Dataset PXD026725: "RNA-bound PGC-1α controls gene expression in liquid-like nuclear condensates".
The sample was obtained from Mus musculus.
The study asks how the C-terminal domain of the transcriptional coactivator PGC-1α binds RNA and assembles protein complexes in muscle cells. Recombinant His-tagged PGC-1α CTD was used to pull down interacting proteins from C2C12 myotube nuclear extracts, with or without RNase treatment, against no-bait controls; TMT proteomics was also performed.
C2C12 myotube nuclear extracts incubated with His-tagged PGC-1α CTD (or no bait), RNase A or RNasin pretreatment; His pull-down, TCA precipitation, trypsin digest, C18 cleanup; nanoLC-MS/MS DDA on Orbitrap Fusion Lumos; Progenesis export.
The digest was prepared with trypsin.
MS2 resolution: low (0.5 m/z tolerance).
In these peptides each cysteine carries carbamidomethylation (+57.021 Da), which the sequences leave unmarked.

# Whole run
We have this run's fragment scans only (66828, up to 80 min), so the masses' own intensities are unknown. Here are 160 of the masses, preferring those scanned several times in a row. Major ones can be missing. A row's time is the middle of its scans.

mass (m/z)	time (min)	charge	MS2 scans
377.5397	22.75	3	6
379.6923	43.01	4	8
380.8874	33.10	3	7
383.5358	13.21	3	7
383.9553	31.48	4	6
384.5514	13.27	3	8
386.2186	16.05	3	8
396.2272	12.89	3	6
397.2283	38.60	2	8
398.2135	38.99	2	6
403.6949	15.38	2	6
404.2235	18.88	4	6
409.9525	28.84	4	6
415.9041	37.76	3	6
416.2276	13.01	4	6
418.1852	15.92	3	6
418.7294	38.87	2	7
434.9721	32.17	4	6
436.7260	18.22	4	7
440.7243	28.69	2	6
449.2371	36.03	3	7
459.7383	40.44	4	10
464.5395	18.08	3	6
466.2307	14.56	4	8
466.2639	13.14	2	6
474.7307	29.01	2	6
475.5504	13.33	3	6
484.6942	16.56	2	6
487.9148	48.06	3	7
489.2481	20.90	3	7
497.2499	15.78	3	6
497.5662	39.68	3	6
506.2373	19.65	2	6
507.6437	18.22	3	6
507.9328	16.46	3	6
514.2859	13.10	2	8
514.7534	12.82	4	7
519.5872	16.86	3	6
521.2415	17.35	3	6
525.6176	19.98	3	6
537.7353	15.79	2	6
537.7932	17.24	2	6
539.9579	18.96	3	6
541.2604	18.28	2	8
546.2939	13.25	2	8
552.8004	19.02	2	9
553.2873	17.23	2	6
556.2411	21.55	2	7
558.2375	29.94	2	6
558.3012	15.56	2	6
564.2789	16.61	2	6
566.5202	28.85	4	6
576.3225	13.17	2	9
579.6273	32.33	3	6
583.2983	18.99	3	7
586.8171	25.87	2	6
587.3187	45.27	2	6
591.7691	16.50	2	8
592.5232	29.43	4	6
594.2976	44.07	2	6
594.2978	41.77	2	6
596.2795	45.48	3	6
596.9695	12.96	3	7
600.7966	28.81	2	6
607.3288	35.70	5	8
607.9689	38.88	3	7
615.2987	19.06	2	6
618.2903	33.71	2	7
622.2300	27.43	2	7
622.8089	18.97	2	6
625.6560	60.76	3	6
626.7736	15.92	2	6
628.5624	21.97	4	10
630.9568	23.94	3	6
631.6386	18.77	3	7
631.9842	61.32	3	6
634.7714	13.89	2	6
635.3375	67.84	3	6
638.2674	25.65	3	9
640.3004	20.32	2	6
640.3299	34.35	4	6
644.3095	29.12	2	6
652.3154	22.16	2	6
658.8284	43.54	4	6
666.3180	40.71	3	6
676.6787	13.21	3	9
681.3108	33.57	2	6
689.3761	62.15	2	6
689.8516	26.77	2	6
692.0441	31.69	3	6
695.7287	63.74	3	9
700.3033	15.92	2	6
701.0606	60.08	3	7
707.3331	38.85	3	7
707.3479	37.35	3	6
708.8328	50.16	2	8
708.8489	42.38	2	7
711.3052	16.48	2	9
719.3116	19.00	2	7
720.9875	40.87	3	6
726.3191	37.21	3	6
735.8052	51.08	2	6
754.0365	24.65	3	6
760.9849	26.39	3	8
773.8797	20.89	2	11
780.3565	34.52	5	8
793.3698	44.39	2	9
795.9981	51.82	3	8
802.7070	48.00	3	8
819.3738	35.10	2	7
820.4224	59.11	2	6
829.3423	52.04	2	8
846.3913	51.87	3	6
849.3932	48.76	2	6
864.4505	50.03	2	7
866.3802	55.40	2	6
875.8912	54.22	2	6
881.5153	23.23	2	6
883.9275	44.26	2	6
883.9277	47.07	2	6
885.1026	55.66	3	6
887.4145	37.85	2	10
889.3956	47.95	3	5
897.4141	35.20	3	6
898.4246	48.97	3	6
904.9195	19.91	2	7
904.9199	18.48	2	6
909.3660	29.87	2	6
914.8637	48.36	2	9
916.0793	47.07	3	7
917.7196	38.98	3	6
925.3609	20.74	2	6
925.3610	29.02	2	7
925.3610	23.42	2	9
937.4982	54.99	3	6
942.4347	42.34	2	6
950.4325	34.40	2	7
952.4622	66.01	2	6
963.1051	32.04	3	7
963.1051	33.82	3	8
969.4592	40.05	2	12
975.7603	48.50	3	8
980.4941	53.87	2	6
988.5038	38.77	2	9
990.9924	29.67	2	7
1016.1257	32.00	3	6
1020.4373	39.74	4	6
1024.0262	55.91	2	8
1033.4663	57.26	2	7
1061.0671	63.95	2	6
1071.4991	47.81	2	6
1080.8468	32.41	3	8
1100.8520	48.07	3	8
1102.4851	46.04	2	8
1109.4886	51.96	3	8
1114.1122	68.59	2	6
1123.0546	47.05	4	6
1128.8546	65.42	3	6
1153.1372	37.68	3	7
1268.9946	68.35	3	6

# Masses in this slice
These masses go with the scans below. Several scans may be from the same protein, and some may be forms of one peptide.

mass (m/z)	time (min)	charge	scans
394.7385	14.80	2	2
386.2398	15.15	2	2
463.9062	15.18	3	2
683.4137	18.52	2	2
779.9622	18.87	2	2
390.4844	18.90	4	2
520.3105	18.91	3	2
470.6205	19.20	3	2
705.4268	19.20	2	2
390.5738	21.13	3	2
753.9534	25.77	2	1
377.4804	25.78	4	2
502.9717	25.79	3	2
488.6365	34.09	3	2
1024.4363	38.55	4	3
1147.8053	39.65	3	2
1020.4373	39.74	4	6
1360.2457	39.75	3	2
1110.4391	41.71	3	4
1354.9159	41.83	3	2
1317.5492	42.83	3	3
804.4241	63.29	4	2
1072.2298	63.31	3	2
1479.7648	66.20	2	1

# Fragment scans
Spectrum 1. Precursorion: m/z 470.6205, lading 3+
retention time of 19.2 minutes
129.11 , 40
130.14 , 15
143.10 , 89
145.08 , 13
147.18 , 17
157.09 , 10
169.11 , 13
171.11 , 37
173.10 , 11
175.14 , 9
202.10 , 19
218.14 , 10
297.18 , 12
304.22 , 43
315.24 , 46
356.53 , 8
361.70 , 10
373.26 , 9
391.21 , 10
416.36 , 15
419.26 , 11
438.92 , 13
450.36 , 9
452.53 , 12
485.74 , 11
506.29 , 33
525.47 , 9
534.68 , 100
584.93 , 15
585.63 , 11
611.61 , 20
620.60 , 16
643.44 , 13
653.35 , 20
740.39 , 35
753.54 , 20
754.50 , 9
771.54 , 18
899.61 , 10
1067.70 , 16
Peptide matches:
1) AVATPAKKNITPAK (99%)
Source protein: Nucleolin (Ncl, P09405)
Peak assignments: 147.18 y1; 218.14 y2; 315.24 y3; 416.36 y4; 643.44 y6; 771.54 y7; 899.61 y8; 450.36 y8++; 485.74 y9++; 1067.70 y10; 534.68 y10++; 584.93 y11++; 620.60 y12++; 171.11 b2; 129.11 y1-H2O; 297.18 y3-H2O; 753.54 y7-H2O; 525.47 y10-H2O++; 611.61 y12-H2O++; 143.10 a2; 754.50 y7-H2O isotope

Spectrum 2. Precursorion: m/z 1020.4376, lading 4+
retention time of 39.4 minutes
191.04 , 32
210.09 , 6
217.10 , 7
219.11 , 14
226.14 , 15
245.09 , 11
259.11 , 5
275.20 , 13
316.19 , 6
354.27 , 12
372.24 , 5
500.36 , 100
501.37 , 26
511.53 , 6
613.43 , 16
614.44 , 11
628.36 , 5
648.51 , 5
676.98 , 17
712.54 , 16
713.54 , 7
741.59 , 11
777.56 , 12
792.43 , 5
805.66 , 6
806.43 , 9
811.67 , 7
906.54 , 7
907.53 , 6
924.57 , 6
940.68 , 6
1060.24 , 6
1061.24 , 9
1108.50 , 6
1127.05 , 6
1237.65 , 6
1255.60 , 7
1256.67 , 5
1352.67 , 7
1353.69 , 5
Peptide matches:
1) M[Oxidation]APPPKEVEEDSEDEEMSEDEDDSSGEEEVVIPQKK (80%)
2) MAPPPKEVEEDSEDEEM[Oxidation]SEDEDDSSGEEEVVIPQKK (5%)
Source protein: Nucleolin (Ncl, P09405)
Peak assignments for the leading candidate: 275.20 y2; 500.36 y4; 613.43 y5; 712.54 y6; 811.67 y7; 940.68 y8; 628.36 y11++; 219.11 b2; 316.19 b3; 1237.65 y11-H2O; 191.04 a2; 501.37 y4 isotope; 713.54 y6 isotope

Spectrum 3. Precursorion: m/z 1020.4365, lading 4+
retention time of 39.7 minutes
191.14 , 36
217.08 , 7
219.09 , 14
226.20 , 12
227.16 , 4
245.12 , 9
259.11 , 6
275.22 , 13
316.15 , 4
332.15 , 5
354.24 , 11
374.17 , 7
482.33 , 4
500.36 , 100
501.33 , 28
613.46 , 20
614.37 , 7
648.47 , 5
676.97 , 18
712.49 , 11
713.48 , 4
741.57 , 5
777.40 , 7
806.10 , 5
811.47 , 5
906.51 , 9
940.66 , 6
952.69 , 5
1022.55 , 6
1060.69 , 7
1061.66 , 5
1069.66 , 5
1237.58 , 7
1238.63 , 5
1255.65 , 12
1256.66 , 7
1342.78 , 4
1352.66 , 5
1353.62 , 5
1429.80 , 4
Peptide matches:
1) M[Oxidation]APPPKEVEEDSEDEEMSEDEDDSSGEEEVVIPQKK (85%)
Source protein: Nucleolin (Ncl, P09405)
Peak assignments: 275.22 y2; 500.36 y4; 613.46 y5; 712.49 y6; 811.47 y7; 940.66 y8; 1069.66 y9; 1255.65 y11; 1342.78 y12; 1429.80 y13; 952.69 y17++; 1060.69 y19++; 219.09 b2; 316.15 b3; 191.14 a2; 501.33 y4 isotope; 614.37 y5 isotope; 713.48 y6 isotope; 1256.66 y11 isotope

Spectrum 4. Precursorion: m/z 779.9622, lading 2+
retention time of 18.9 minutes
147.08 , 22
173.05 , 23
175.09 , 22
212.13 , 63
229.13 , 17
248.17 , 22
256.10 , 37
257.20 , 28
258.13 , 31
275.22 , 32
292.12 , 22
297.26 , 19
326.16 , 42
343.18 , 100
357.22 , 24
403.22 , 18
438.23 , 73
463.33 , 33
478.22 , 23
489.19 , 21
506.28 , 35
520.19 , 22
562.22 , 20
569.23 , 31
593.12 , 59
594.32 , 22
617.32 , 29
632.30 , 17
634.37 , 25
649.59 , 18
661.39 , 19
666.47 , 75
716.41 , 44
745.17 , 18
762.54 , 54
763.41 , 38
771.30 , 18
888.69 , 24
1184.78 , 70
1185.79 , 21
Peptide matches:
1) ATTTPAKKVVVSQTK (99%)
Source protein: Nucleolin (Ncl, P09405)
Peak assignments: 147.08 y1; 248.17 y2; 463.33 y4; 562.22 y5; 661.39 y6; 888.69 y8; 1184.78 y11; 593.12 y11++; 173.05 b2; 256.10 b3-H2O; 357.22 b4-H2O; 771.30 prec-H2O++; 1185.79 y11 isotope

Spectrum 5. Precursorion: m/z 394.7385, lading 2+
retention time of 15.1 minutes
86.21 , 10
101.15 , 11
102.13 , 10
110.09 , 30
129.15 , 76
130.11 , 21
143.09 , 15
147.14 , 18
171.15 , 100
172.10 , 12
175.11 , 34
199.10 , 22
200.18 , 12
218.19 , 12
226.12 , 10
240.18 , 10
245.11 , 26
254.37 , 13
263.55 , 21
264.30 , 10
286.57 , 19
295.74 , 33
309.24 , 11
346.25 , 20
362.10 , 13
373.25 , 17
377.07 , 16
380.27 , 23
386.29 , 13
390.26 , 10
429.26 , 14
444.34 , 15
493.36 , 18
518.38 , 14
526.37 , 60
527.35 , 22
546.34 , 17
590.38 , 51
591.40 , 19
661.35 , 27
Peptide matches:
1) VVPM[Oxidation]KAK (99%)
Source protein: Nucleolin (Ncl, P09405)
Peak assignments: 147.14 y1; 218.19 y2; 346.25 y3; 493.36 y4; 590.38 y5; 295.74 y5++; 199.10 b2; 129.15 y1-H2O; 171.15 a2; 591.40 y5 isotope

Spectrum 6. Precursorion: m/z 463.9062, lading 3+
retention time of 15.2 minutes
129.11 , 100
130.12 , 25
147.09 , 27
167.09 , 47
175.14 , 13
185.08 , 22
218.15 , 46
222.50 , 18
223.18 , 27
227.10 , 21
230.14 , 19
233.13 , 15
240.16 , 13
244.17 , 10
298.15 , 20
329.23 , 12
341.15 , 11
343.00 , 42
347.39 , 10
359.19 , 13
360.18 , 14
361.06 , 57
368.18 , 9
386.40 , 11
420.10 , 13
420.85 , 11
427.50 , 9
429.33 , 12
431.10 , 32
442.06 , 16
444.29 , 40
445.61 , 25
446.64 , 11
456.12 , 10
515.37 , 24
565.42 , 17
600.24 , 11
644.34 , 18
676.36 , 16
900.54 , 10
Peptide matches:
1) EMTKQKEAPEAK (99%)
Source protein: Nucleolin (Ncl, P09405)
Peak assignments: 147.09 y1; 218.15 y2; 444.29 y4; 515.37 y5; 644.34 y6; 900.54 y8; 565.42 y10++; 129.11 y1-H2O; 329.23 y3-H2O; 600.24 b5-H2O; 429.33 b7-H2O++; 233.13 a2

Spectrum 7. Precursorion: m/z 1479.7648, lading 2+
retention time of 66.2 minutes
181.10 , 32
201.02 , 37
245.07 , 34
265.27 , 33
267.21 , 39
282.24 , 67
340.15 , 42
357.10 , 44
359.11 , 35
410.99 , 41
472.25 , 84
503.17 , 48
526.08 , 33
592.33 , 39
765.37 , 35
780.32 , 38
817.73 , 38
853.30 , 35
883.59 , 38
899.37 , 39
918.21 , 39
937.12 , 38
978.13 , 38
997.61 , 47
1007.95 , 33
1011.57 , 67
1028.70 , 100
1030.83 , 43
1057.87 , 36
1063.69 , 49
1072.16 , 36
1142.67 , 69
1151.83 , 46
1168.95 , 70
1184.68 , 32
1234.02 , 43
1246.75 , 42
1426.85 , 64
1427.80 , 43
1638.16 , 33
Peptide matches:
1) VEGSEPTTPFNLFIGNLNPNKSVNELK (60%)
Source protein: Nucleolin (Ncl, P09405), if the peptide is right
Peak assignments: 503.17 y4; 817.73 y7; 1028.70 y9; 1142.67 y10; 1426.85 y13; 201.02 a2; 1427.80 y13 isotope

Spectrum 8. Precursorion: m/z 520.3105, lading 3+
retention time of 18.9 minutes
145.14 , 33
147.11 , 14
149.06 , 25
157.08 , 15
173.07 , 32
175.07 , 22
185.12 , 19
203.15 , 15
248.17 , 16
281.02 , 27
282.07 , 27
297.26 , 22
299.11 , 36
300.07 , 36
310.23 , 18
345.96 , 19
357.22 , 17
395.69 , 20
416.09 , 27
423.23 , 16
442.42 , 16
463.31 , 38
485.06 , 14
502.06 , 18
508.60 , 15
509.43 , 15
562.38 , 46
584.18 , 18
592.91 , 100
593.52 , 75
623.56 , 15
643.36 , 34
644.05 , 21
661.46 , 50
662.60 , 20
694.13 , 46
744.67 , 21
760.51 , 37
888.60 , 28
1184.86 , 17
Same neutral mass as scan 4, in a different charge state and at about the same time. Recurring here: scan 4's b2, y1, y2, y4, y5, y6, y8 and y11.
Peptide matches:
1) ATTTPAKKVVVSQTK (99%)
Source protein: Nucleolin (Ncl, P09405)
Peak assignments: 147.11 y1; 248.17 y2; 463.31 y4; 562.38 y5; 661.46 y6; 760.51 y7; 888.60 y8; 297.26 y8+++; 1184.86 y11; 643.36 y12++; 694.13 y13++; 744.67 y14++; 173.07 b2; 357.22 b4-H2O; 145.14 a2; 395.69 y11+++ or b12+++; 662.60 y6 isotope

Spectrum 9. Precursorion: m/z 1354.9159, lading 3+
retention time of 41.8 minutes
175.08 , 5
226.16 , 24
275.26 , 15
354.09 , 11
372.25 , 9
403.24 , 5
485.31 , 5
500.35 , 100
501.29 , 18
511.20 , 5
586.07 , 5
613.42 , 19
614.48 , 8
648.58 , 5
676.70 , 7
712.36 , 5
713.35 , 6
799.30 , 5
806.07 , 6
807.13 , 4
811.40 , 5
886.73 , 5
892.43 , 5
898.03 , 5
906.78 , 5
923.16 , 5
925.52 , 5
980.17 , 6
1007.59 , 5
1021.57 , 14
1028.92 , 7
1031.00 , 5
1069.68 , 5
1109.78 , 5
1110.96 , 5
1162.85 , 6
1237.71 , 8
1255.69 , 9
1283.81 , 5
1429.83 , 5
Relative to scan 3, the neutral mass is about 15.99 Da lighter. The peaks in common include scan 3's y2, y4, y5, y6, y9, y11 and y13.
Peptide matches:
1) MAPPPKEVEEDSEDEEMSEDEDDSSGEEEVVIPQKK (90%)
Source protein: Nucleolin (Ncl, P09405)
Peak assignments: 275.26 y2; 403.24 y3; 500.35 y4; 613.42 y5; 712.36 y6; 1069.68 y9; 1255.69 y11; 1429.83 y13; 1237.71 y11-H2O; 175.08 a2; 501.29 y4 isotope; 614.48 y5 isotope

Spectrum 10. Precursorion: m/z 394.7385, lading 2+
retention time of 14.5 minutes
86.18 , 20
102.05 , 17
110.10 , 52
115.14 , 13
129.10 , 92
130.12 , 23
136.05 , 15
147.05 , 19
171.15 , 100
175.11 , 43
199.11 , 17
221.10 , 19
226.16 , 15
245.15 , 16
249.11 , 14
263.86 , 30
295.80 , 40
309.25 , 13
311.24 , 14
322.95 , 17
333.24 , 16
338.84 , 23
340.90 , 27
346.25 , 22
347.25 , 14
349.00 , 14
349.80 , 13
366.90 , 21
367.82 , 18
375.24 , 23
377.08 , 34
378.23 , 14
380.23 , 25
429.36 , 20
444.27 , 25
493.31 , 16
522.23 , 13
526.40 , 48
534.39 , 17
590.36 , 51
The same precursor as scan 5. Shared peaks include that scan's b2, y1, y3, y4, y5 and y5++.
Peptide matches:
1) VVPM[Oxidation]KAK (95%)
Source protein: Nucleolin (Ncl, P09405)
Peak assignments: 147.05 y1; 346.25 y3; 493.31 y4; 590.36 y5; 295.80 y5++; 199.11 b2; 129.10 y1-H2O; 171.15 a2

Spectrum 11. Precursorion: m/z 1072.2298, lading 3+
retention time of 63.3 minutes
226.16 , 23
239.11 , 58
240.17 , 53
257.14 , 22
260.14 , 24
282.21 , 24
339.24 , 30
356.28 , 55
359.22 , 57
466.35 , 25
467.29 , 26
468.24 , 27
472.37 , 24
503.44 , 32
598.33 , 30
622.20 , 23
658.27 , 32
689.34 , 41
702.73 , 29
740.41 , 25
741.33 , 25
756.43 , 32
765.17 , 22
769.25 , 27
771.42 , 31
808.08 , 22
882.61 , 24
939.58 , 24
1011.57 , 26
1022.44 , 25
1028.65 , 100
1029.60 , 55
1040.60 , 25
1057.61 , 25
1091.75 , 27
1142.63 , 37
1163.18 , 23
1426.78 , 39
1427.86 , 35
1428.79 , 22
Peptide matches:
1) QKVEGSEPTTPFNLFIGNLNPNKSVNELK (90%)
Source protein: Nucleolin (Ncl, P09405)
Peak assignments: 260.14 y2; 503.44 y4; 689.34 y6; 466.35 y8++; 1028.65 y9; 1142.63 y10; 1426.78 y13; 257.14 b2; 356.28 b3; 1057.61 b10; 765.17 b14++; 1011.57 y9-NH3; 239.11 b2-H2O; 339.24 b3-NH3; 467.29 b4-H2O; 468.24 b4-NH3; 740.41 b7-H2O; 741.33 b7-NH3; 1040.60 b10-NH3; 1029.60 y9 isotope; 1427.86 y13 isotope

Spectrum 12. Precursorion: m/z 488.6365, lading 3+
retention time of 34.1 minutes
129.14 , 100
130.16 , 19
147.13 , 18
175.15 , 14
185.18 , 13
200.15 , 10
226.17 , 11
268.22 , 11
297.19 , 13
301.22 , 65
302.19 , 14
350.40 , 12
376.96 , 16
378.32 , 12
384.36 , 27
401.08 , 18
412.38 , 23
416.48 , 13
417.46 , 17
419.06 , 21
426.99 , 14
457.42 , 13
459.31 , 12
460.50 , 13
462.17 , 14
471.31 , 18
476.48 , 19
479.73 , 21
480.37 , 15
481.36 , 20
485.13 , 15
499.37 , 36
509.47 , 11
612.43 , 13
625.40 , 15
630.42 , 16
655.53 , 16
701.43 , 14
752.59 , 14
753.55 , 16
Peptide matches:
1) KNITPAKVIPTPGK (99%)
Source protein: Nucleolin (Ncl, P09405)
Peak assignments: 147.13 y1; 301.22 y3; 499.37 y5; 612.43 y6; 457.42 b4; 625.40 b6; 753.55 b7; 426.99 b8++; 129.14 y1-H2O; 481.36 y5-H2O; 226.17 b2-NH3

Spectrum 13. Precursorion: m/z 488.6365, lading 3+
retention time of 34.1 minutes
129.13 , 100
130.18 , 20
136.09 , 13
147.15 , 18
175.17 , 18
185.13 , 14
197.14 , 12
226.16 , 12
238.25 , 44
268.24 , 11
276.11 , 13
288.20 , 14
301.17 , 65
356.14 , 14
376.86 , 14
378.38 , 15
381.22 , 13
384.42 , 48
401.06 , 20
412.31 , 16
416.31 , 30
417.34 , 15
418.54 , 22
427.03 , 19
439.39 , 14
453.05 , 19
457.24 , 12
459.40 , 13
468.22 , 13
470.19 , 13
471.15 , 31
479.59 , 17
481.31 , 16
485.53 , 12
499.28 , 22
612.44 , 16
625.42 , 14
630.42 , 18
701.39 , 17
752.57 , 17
Same precursor as scan 12 and at about the same time. Shared peaks include that scan's b4, b6, b8++, y1, y3, y5 and y6.
Peptide matches:
1) KNITPAKVIPTPGK (99%)
Source protein: Nucleolin (Ncl, P09405)
Peak assignments: 147.15 y1; 301.17 y3; 499.28 y5; 612.44 y6; 457.24 b4; 625.42 b6; 427.03 b8++; 129.13 y1-H2O; 481.31 y5-H2O; 226.16 b2-NH3; 356.14 y7++ or b3

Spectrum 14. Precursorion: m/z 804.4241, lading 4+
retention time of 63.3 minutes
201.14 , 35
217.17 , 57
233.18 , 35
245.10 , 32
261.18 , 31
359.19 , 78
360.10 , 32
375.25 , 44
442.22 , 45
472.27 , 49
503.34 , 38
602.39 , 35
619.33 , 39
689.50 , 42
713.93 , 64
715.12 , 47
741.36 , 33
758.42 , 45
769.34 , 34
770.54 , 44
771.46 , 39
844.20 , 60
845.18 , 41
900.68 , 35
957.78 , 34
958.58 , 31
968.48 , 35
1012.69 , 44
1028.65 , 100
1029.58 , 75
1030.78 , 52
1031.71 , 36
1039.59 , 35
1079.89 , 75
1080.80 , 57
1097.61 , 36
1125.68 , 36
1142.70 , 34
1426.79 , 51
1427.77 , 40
Same neutral mass as scan 11, at another charge and at about the same time. Recurring here: scan 11's y4, y6, y9, y10 and y13.
Peptide matches:
1) QKVEGSEPTTPFNLFIGNLNPNKSVNELK (99%)
Source protein: Nucleolin (Ncl, P09405)
Peak assignments: 503.34 y4; 602.39 y5; 689.50 y6; 1028.65 y9; 1142.70 y10; 1426.79 y13; 713.93 y13++; 770.54 y14++; 844.20 y15++; 900.68 y16++; 957.78 y17++; 1079.89 y19++; 758.42 b7; 741.36 b7-NH3; 1039.59 b10-H2O; 1029.58 y9 isotope; 1427.77 y13 isotope

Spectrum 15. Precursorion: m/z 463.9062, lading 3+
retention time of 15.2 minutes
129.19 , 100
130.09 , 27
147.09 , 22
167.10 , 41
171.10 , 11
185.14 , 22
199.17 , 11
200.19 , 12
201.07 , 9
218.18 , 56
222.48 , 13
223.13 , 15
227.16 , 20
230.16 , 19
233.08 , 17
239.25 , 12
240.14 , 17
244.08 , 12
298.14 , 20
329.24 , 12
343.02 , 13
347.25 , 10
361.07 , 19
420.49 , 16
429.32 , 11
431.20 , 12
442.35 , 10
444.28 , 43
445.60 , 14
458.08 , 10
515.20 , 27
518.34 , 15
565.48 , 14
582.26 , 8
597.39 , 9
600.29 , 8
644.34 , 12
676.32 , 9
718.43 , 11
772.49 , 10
Same precursor as scan 6 and at about the same time. Recurring here: that scan's y1, y2, y4, y5, y6 and y10++.
Peptide matches:
1) EMTKQKEAPEAK (99%)
Source protein: Nucleolin (Ncl, P09405)
Peak assignments: 147.09 y1; 218.18 y2; 347.25 y3; 444.28 y4; 515.20 y5; 644.34 y6; 772.49 y7; 565.48 y10++; 129.19 y1-H2O; 200.19 y2-H2O; 329.24 y3-H2O; 600.29 b5-H2O; 429.32 b7-H2O++; 233.08 a2; 458.08 prec-H2O+++

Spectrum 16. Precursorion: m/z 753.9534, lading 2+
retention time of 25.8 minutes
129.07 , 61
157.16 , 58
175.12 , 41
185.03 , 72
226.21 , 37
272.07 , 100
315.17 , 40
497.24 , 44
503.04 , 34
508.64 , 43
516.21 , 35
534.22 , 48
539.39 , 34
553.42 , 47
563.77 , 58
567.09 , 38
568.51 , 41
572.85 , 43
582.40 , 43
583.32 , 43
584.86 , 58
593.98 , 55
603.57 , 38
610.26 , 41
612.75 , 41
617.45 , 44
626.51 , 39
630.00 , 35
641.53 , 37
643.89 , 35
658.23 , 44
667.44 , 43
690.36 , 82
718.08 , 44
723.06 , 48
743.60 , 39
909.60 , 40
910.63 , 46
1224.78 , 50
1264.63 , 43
Peptide matches:
1) ALVPTPGKKGAATPAK (90%)
Source protein: Nucleolin (Ncl, P09405)
Peak assignments: 315.17 y3; 743.60 y8; 563.77 y12++; 185.03 b2; 129.07 y1-H2O; 157.16 a2

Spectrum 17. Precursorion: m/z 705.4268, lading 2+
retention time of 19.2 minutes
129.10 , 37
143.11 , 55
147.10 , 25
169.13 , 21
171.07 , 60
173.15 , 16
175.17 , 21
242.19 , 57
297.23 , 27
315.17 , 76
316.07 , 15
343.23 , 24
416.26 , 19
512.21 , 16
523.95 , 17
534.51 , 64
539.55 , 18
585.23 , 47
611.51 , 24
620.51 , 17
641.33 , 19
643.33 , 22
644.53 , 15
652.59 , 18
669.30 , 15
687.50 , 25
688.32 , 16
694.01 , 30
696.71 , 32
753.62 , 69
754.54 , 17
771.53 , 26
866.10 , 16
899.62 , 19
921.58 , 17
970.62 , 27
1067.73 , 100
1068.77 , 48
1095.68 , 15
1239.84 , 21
Same neutral mass as scan 1, at another charge and at about the same time. Shared peaks include that scan's y4, y6, y7, y8, y10, y10++, y11++ and y12++.
Peptide matches:
1) AVATPAKKNITPAK (99%)
Source protein: Nucleolin (Ncl, P09405)
Peak assignments: 147.10 y1; 315.17 y3; 416.26 y4; 643.33 y6; 771.53 y7; 899.62 y8; 970.62 y9; 1067.73 y10; 534.51 y10++; 585.23 y11++; 1239.84 y12; 620.51 y12++; 171.07 b2; 242.19 b3; 343.23 b4; 1095.68 b11; 129.10 y1-H2O; 297.23 y3-H2O; 143.11 a2; 696.71 prec-H2O++; 1068.77 y10 isotope

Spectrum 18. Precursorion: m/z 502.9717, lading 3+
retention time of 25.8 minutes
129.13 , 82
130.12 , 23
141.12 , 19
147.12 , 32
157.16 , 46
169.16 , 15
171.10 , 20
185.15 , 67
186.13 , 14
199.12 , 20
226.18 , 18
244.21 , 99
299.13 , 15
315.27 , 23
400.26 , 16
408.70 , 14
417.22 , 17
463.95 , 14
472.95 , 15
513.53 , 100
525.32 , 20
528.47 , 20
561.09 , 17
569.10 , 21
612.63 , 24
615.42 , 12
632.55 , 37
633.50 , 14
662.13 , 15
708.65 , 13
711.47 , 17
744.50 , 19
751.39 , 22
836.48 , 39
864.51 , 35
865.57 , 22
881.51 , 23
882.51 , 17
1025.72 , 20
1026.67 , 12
Peptide matches:
1) ALVPTPGKKGAATPAK (85%)
Source protein: Nucleolin (Ncl, P09405)
Peak assignments: 147.12 y1; 315.27 y3; 244.21 y5++; 615.42 y7; 1025.72 y11; 513.53 y11++; 612.63 y13++; 408.70 y13+++; 662.13 y14++; 185.15 b2; 129.13 y1-H2O; 157.16 a2; 1026.67 y11 isotope

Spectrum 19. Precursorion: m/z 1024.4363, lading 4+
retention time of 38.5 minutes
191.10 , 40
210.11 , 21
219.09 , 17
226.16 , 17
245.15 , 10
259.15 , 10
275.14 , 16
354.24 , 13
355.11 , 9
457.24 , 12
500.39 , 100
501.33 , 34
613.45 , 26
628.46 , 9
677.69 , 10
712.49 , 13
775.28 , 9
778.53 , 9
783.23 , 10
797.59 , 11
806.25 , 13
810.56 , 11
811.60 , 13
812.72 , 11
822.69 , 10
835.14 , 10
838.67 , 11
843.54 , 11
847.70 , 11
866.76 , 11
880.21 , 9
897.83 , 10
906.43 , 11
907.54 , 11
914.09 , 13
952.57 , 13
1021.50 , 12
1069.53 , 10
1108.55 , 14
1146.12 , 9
Against scan 3, the neutral mass is about 16.00 Da heavier. Recurring here: that scan's b2, y2, y4, y5, y6, y7, y9 and y17++.
Peptide matches:
1) M[Oxidation]APPPKEVEEDSEDEEM[Oxidation]SEDEDDSSGEEEVVIPQKK (90%)
Source protein: Nucleolin (Ncl, P09405)
Peak assignments: 275.14 y2; 500.39 y4; 613.45 y5; 712.49 y6; 811.60 y7; 1069.53 y9; 628.46 y11++; 952.57 y17++; 219.09 b2; 191.10 a2; 501.33 y4 isotope

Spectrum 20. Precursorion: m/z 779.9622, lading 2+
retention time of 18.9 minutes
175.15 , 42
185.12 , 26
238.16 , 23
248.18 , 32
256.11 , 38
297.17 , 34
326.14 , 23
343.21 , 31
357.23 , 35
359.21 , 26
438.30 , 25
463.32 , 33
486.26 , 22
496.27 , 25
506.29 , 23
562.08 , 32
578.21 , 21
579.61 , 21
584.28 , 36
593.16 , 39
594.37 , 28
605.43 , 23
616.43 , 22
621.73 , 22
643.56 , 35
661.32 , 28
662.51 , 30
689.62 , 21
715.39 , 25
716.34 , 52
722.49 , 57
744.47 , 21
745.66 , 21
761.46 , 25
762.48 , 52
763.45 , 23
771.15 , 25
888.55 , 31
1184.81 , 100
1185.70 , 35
The same precursor as scan 4 and at about the same time. Shared peaks include that scan's y2, y4, y5, y6, y8, y11 and y11++.
Peptide matches:
1) ATTTPAKKVVVSQTK (99%)
Source protein: Nucleolin (Ncl, P09405)
Peak assignments: 248.18 y2; 463.32 y4; 562.08 y5; 661.32 y6; 888.55 y8; 1184.81 y11; 593.16 y11++; 643.56 y12++; 744.47 y14++; 359.21 y3-NH3; 256.11 b3-H2O; 357.23 b4-H2O; 771.15 prec-H2O++; 1185.70 y11 isotope

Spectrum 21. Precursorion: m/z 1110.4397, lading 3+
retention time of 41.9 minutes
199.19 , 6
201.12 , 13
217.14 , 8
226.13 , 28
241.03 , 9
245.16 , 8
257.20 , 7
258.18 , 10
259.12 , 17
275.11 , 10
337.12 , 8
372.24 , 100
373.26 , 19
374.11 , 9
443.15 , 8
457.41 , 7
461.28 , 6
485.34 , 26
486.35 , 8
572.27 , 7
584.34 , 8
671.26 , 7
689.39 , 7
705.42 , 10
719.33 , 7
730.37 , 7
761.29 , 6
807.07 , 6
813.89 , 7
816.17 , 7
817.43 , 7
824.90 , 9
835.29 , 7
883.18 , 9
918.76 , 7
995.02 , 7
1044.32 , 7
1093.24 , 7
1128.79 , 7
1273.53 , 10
Peptide matches:
1) EVEEDSEDEEM[Oxidation]SEDEDDSSGEEEVVIPQK (60%)
Source protein: Nucleolin (Ncl, P09405), if the peptide is right
Peak assignments: 275.11 y2; 372.24 y3; 485.34 y4; 584.34 y5; 689.39 b6; 835.29 b14++; 257.20 y2-H2O; 258.18 y2-NH3; 671.26 b6-H2O; 1044.32 b9-H2O; 201.12 a2; 373.26 y3 isotope; 486.35 y4 isotope

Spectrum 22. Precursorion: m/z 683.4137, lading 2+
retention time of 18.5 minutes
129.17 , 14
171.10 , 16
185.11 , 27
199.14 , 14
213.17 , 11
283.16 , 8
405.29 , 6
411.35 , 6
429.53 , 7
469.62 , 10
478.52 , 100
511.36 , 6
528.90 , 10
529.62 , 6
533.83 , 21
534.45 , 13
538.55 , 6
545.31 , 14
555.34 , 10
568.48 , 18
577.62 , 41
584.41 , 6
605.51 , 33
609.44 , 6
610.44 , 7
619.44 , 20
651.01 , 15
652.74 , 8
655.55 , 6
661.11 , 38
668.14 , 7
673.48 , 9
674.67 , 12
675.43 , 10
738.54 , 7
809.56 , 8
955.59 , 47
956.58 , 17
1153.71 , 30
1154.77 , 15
Peptide matches:
1) VIPTPGKKGAAQAK (99%)
Source protein: Nucleolin (Ncl, P09405)
Peak assignments: 545.31 y6; 673.48 y7; 955.59 y10; 478.52 y10++; 528.90 y11++; 1153.71 y12; 577.62 y12++; 213.17 b2; 411.35 b4; 610.44 b13++; 129.17 y1-H2O; 655.55 y7-H2O; 568.48 y12-H2O++; 185.11 a2; 674.67 prec-H2O++; 956.58 y10 isotope; 1154.77 y12 isotope

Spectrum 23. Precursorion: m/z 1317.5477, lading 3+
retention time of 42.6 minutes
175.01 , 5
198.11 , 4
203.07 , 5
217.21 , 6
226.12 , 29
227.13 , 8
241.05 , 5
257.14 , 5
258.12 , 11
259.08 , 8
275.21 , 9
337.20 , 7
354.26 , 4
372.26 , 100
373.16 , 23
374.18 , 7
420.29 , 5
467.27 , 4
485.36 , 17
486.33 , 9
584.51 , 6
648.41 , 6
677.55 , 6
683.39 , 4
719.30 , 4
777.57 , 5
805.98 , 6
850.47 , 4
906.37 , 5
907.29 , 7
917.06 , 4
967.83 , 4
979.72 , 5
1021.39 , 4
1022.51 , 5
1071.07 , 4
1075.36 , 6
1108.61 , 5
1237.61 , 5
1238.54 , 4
Compared with scan 3, the neutral mass is about 128.10 Da lighter. Shifted by that mass: that scan's y4 to 372.26 (y3 here), y5 to 485.36 (y4 here), y6 to 584.51 (y5 here), y7 to 683.39 (y6 here).
Peptide matches:
1) MAPPPKEVEEDSEDEEM[Oxidation]SEDEDDSSGEEEVVIPQK (90%)
Source protein: Nucleolin (Ncl, P09405)
Peak assignments: 275.21 y2; 372.26 y3; 485.36 y4; 584.51 y5; 683.39 y6; 203.07 b2; 850.47 b8; 1108.61 b10; 257.14 y2-H2O; 258.12 y2-NH3; 354.26 y3-H2O; 467.27 y4-H2O; 373.16 y3 isotope

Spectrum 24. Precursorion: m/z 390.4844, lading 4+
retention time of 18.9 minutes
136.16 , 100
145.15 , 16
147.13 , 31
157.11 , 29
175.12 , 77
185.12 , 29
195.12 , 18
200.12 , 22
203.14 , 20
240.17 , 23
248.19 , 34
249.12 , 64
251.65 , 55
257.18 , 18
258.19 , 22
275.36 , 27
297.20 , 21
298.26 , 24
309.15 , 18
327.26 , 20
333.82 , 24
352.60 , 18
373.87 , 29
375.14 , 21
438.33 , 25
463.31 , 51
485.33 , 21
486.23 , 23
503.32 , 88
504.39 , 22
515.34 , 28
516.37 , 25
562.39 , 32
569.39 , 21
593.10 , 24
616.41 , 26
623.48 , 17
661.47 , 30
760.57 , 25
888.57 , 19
Same neutral mass as scan 8, at another charge and at about the same time. Recurring here: that scan's y1, y2, y4, y5, y6, y7, y8 and y8+++.
Peptide matches:
1) ATTTPAKKVVVSQTK (99%)
Source protein: Nucleolin (Ncl, P09405)
Peak assignments: 147.13 y1; 248.19 y2; 463.31 y4; 562.39 y5; 661.47 y6; 760.57 y7; 888.57 y8; 297.20 y8+++; 593.10 y11++; 375.14 b4; 438.33 b13+++; 145.15 a2; 515.34 a6

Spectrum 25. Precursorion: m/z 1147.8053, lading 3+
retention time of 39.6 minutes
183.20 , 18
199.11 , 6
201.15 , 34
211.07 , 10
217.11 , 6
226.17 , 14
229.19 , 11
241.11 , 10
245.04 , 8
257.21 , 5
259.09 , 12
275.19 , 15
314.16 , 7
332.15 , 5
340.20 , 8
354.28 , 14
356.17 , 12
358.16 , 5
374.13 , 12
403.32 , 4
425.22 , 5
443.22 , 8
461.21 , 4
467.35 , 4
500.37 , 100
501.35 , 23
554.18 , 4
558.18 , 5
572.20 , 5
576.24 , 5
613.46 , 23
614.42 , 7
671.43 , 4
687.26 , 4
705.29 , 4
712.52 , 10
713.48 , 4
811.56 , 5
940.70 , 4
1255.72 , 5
Compared with scan 9, this peptide measures about 621.33 Da lighter. The peaks in common include that scan's y2, y3, y4, y5, y6 and y11.
Peptide matches:
1) EVEEDSEDEEMSEDEDDSSGEEEVVIPQKK (90%)
Source protein: Nucleolin (Ncl, P09405)
Peak assignments: 275.19 y2; 403.32 y3; 500.37 y4; 613.46 y5; 712.52 y6; 811.56 y7; 940.70 y8; 1255.72 y11; 554.18 y15+++; 229.19 b2; 358.16 b3; 705.29 b12++; 257.21 y2-H2O; 211.07 b2-H2O; 340.20 b3-H2O; 201.15 a2; 501.35 y4 isotope; 614.42 y5 isotope; 713.48 y6 isotope

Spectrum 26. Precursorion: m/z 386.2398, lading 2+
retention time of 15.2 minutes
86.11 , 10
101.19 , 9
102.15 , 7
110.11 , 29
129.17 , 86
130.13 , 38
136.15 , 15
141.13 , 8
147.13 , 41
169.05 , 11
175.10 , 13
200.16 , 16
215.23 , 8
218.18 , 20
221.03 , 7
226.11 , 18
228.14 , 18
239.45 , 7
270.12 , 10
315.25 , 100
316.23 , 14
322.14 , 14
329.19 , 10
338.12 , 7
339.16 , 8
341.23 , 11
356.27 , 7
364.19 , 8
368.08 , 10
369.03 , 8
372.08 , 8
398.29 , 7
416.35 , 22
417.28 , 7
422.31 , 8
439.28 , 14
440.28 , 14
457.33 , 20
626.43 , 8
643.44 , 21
Relative to scan 17, the neutral mass is about 638.37 Da lighter. The peaks in common include scan 17's y1, y3, y4 and y6. Moved by the same mass: scan 17's b11 to 457.33 (b4 here).
Peptide matches:
1) KNITPAK (90%)
Source protein: Nucleolin (Ncl, P09405)
Peak assignments: 147.13 y1; 218.18 y2; 315.25 y3; 416.35 y4; 643.44 y6; 322.14 y6++; 356.27 b3; 457.33 b4; 129.17 y1-H2O; 200.16 y2-H2O; 398.29 y4-H2O; 626.43 y6-NH3; 226.11 b2-NH3; 338.12 b3-H2O; 339.16 b3-NH3; 439.28 b4-H2O; 101.19 a1; 215.23 a2; 86.11 L/I immonium; 417.28 y4 isotope

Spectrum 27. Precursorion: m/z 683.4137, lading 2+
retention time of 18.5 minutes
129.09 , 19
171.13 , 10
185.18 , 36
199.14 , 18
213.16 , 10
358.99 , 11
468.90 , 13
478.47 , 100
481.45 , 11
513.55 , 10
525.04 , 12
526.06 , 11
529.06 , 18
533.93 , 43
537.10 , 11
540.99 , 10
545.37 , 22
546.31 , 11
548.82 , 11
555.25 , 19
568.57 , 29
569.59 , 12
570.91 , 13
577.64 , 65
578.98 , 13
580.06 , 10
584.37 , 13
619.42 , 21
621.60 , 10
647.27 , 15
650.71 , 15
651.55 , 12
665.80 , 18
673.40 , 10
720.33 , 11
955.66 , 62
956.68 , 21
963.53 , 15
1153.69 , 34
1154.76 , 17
Same precursor as scan 22 and at about the same time. Recurring here: that scan's b2, y6, y7, y10, y10++, y11++, y12 and y12++.
Peptide matches:
1) VIPTPGKKGAAQAK (90%)
Source protein: Nucleolin (Ncl, P09405)
Peak assignments: 545.37 y6; 673.40 y7; 955.66 y10; 478.47 y10++; 529.06 y11++; 1153.69 y12; 577.64 y12++; 213.16 b2; 129.09 y1-H2O; 568.57 y12-H2O++; 185.18 a2; 956.68 y10 isotope; 1154.76 y12 isotope

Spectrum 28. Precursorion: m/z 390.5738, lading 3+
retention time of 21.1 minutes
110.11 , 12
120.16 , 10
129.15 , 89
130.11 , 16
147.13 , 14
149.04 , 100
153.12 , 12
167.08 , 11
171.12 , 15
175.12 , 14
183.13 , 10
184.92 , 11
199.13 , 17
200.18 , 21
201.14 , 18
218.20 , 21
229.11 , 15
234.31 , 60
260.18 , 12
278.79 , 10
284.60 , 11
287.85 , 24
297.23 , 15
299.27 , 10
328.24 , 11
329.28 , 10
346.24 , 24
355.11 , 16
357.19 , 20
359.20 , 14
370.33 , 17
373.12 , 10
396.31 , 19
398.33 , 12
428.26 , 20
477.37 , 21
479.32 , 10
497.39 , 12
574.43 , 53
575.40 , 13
Compared with scan 5, this peptide measures about 381.24 Da heavier. Shared peaks include that scan's y1, y2 and y3.
Peptide matches:
1) TPAKVVPMKAK (99%)
Source protein: Nucleolin (Ncl, P09405)
Peak assignments: 147.13 y1; 218.20 y2; 346.24 y3; 477.37 y4; 574.43 y5; 287.85 y5++; 199.13 b2; 398.33 b4; 497.39 b5; 129.15 y1-H2O; 479.32 b5-H2O; 171.12 a2; 370.33 a4; 575.40 y5 isotope

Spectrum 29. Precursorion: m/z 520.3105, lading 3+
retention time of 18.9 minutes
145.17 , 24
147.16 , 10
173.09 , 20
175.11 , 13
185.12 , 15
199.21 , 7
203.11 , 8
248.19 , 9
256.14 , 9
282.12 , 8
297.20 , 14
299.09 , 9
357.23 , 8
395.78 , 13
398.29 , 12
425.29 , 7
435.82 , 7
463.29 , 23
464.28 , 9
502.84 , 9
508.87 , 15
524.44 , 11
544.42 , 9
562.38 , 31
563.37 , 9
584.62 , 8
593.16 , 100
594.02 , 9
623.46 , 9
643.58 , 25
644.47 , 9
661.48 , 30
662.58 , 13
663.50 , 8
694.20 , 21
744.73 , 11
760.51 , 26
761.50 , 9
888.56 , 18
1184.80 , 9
The same precursor as scan 8 and at about the same time. The peaks in common include that scan's y6, y7, y8, y8+++, y11, y12++, y13++ and y14++.
Peptide matches:
1) ATTTPAKKVVVSQTK (99%)
Source protein: Nucleolin (Ncl, P09405)
Peak assignments: 147.16 y1; 248.19 y2; 463.29 y4; 562.38 y5; 661.48 y6; 760.51 y7; 888.56 y8; 297.20 y8+++; 508.87 y9++; 544.42 y10++; 1184.80 y11; 593.16 y11++; 643.58 y12++; 694.20 y13++; 744.73 y14++; 173.09 b2; 435.82 y8-H2O++; 256.14 b3-H2O; 357.23 b4-H2O; 145.17 a2; 464.28 y4 isotope; 563.37 y5 isotope; 662.58 y6 isotope; 761.50 y7 isotope

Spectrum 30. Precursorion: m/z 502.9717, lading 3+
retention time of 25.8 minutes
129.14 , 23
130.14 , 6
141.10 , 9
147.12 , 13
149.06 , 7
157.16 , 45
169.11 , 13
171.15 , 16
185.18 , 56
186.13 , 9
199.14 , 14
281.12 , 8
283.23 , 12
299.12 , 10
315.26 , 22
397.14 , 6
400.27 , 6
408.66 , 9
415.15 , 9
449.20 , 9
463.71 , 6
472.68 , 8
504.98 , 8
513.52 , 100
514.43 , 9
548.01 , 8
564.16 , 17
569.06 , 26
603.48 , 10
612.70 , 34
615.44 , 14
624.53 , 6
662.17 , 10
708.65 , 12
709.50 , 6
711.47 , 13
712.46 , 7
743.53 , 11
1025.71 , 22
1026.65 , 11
Same precursor as scan 18 and at about the same time. The peaks in common include that scan's y1, y3, y7, y11, y11++, y13++, y13+++ and y14++.
Peptide matches:
1) ALVPTPGKKGAATPAK (99%)
Source protein: Nucleolin (Ncl, P09405)
Peak assignments: 147.12 y1; 315.26 y3; 615.44 y7; 743.53 y8; 1025.71 y11; 513.52 y11++; 564.16 y12++; 612.70 y13++; 408.66 y13+++; 662.17 y14++; 185.18 b2; 129.14 y1-H2O; 603.48 y13-H2O++; 157.16 a2; 1026.65 y11 isotope

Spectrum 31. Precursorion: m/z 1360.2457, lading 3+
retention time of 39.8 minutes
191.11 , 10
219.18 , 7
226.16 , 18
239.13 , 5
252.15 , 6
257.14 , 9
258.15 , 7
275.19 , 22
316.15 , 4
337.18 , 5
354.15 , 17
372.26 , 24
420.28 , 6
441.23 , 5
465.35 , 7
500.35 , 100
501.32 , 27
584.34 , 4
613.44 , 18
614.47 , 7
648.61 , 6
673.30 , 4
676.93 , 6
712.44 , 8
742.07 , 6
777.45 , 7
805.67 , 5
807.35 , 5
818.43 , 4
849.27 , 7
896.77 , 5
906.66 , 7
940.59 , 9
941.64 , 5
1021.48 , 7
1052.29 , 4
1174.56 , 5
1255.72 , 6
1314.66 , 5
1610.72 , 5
Same neutral mass as scan 3, in a different charge state and at about the same time. Shared peaks include scan 3's b2, b3, y2, y4, y5, y6, y8 and y11.
Peptide matches:
1) M[Oxidation]APPPKEVEEDSEDEEMSEDEDDSSGEEEVVIPQKK (55%)
Source protein: Nucleolin (Ncl, P09405), if the peptide is right
Peak assignments: 275.19 y2; 500.35 y4; 613.44 y5; 712.44 y6; 940.59 y8; 1255.72 y11; 219.18 b2; 316.15 b3; 257.14 y2-H2O; 191.11 a2; 501.32 y4 isotope; 614.47 y5 isotope; 941.64 y8 isotope

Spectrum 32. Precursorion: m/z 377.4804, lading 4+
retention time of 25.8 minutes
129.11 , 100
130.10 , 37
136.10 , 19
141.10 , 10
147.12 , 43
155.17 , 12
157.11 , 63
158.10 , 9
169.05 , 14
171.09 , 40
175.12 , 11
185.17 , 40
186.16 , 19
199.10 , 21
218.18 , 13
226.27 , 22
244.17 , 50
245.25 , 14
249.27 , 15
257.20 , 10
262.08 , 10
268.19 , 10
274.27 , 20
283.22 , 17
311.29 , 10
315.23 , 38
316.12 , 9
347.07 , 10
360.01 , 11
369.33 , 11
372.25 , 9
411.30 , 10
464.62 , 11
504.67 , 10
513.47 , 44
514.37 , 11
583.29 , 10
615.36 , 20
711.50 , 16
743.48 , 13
Same neutral mass as scan 16, at another charge and at about the same time. Shared peaks include that scan's b2, y3 and y8.
Peptide matches:
1) ALVPTPGKKGAATPAK (99%)
Source protein: Nucleolin (Ncl, P09405)
Peak assignments: 147.12 y1; 218.18 y2; 315.23 y3; 244.17 y5++; 615.36 y7; 743.48 y8; 372.25 y8++; 513.47 y11++; 185.17 b2; 129.11 y1-H2O; 157.11 a2

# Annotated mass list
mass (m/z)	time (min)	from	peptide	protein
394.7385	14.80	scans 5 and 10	VVPM[Oxidation]KAK	Ncl
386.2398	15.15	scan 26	KNITPAK	Ncl
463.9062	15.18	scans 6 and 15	EMTKQKEAPEAK	Ncl
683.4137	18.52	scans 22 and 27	VIPTPGKKGAAQAK	Ncl
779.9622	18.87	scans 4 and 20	ATTTPAKKVVVSQTK	Ncl
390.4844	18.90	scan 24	ATTTPAKKVVVSQTK	Ncl
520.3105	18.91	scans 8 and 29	ATTTPAKKVVVSQTK	Ncl
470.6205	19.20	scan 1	AVATPAKKNITPAK	Ncl
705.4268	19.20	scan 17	AVATPAKKNITPAK	Ncl
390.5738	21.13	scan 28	TPAKVVPMKAK	Ncl
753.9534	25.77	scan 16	ALVPTPGKKGAATPAK	Ncl
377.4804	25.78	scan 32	ALVPTPGKKGAATPAK	Ncl
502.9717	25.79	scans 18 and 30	ALVPTPGKKGAATPAK	Ncl
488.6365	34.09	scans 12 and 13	KNITPAKVIPTPGK	Ncl
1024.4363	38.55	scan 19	M[Oxidation]APPPKEVEEDSEDEEM[Oxidation]SEDEDDSSGEEEVVIPQKK	Ncl
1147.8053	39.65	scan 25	EVEEDSEDEEMSEDEDDSSGEEEVVIPQKK	Ncl
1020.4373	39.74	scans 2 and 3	M[Oxidation]APPPKEVEEDSEDEEMSEDEDDSSGEEEVVIPQKK	Ncl
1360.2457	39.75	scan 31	M[Oxidation]APPPKEVEEDSEDEEMSEDEDDSSGEEEVVIPQKK (uncertain)	Ncl, if the peptide is right
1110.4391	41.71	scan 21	EVEEDSEDEEM[Oxidation]SEDEDDSSGEEEVVIPQK (uncertain)	Ncl, if the peptide is right
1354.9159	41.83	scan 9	MAPPPKEVEEDSEDEEMSEDEDDSSGEEEVVIPQKK	Ncl
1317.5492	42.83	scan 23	MAPPPKEVEEDSEDEEM[Oxidation]SEDEDDSSGEEEVVIPQK	Ncl
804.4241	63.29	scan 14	QKVEGSEPTTPFNLFIGNLNPNKSVNELK	Ncl
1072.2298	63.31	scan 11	QKVEGSEPTTPFNLFIGNLNPNKSVNELK	Ncl
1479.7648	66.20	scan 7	VEGSEPTTPFNLFIGNLNPNKSVNELK (uncertain)	Ncl, if the peptide is right

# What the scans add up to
- Scans 1, 2, 3, 4, 5, 6, 8, 9, 10, 11, 12, 13, 14, 15, 16, 17, 18, 19, 20, 22, 23, 24, 25, 26, 27, 28, 29, 30 and 32: 13 peptides of Nucleolin (Ncl, P09405). These scans cover residues 17-52, 56-70, 89-132, 227-237, 285-296 and 298-326 of its 707 residues. Scans 7, 21 and 31 may belong here too.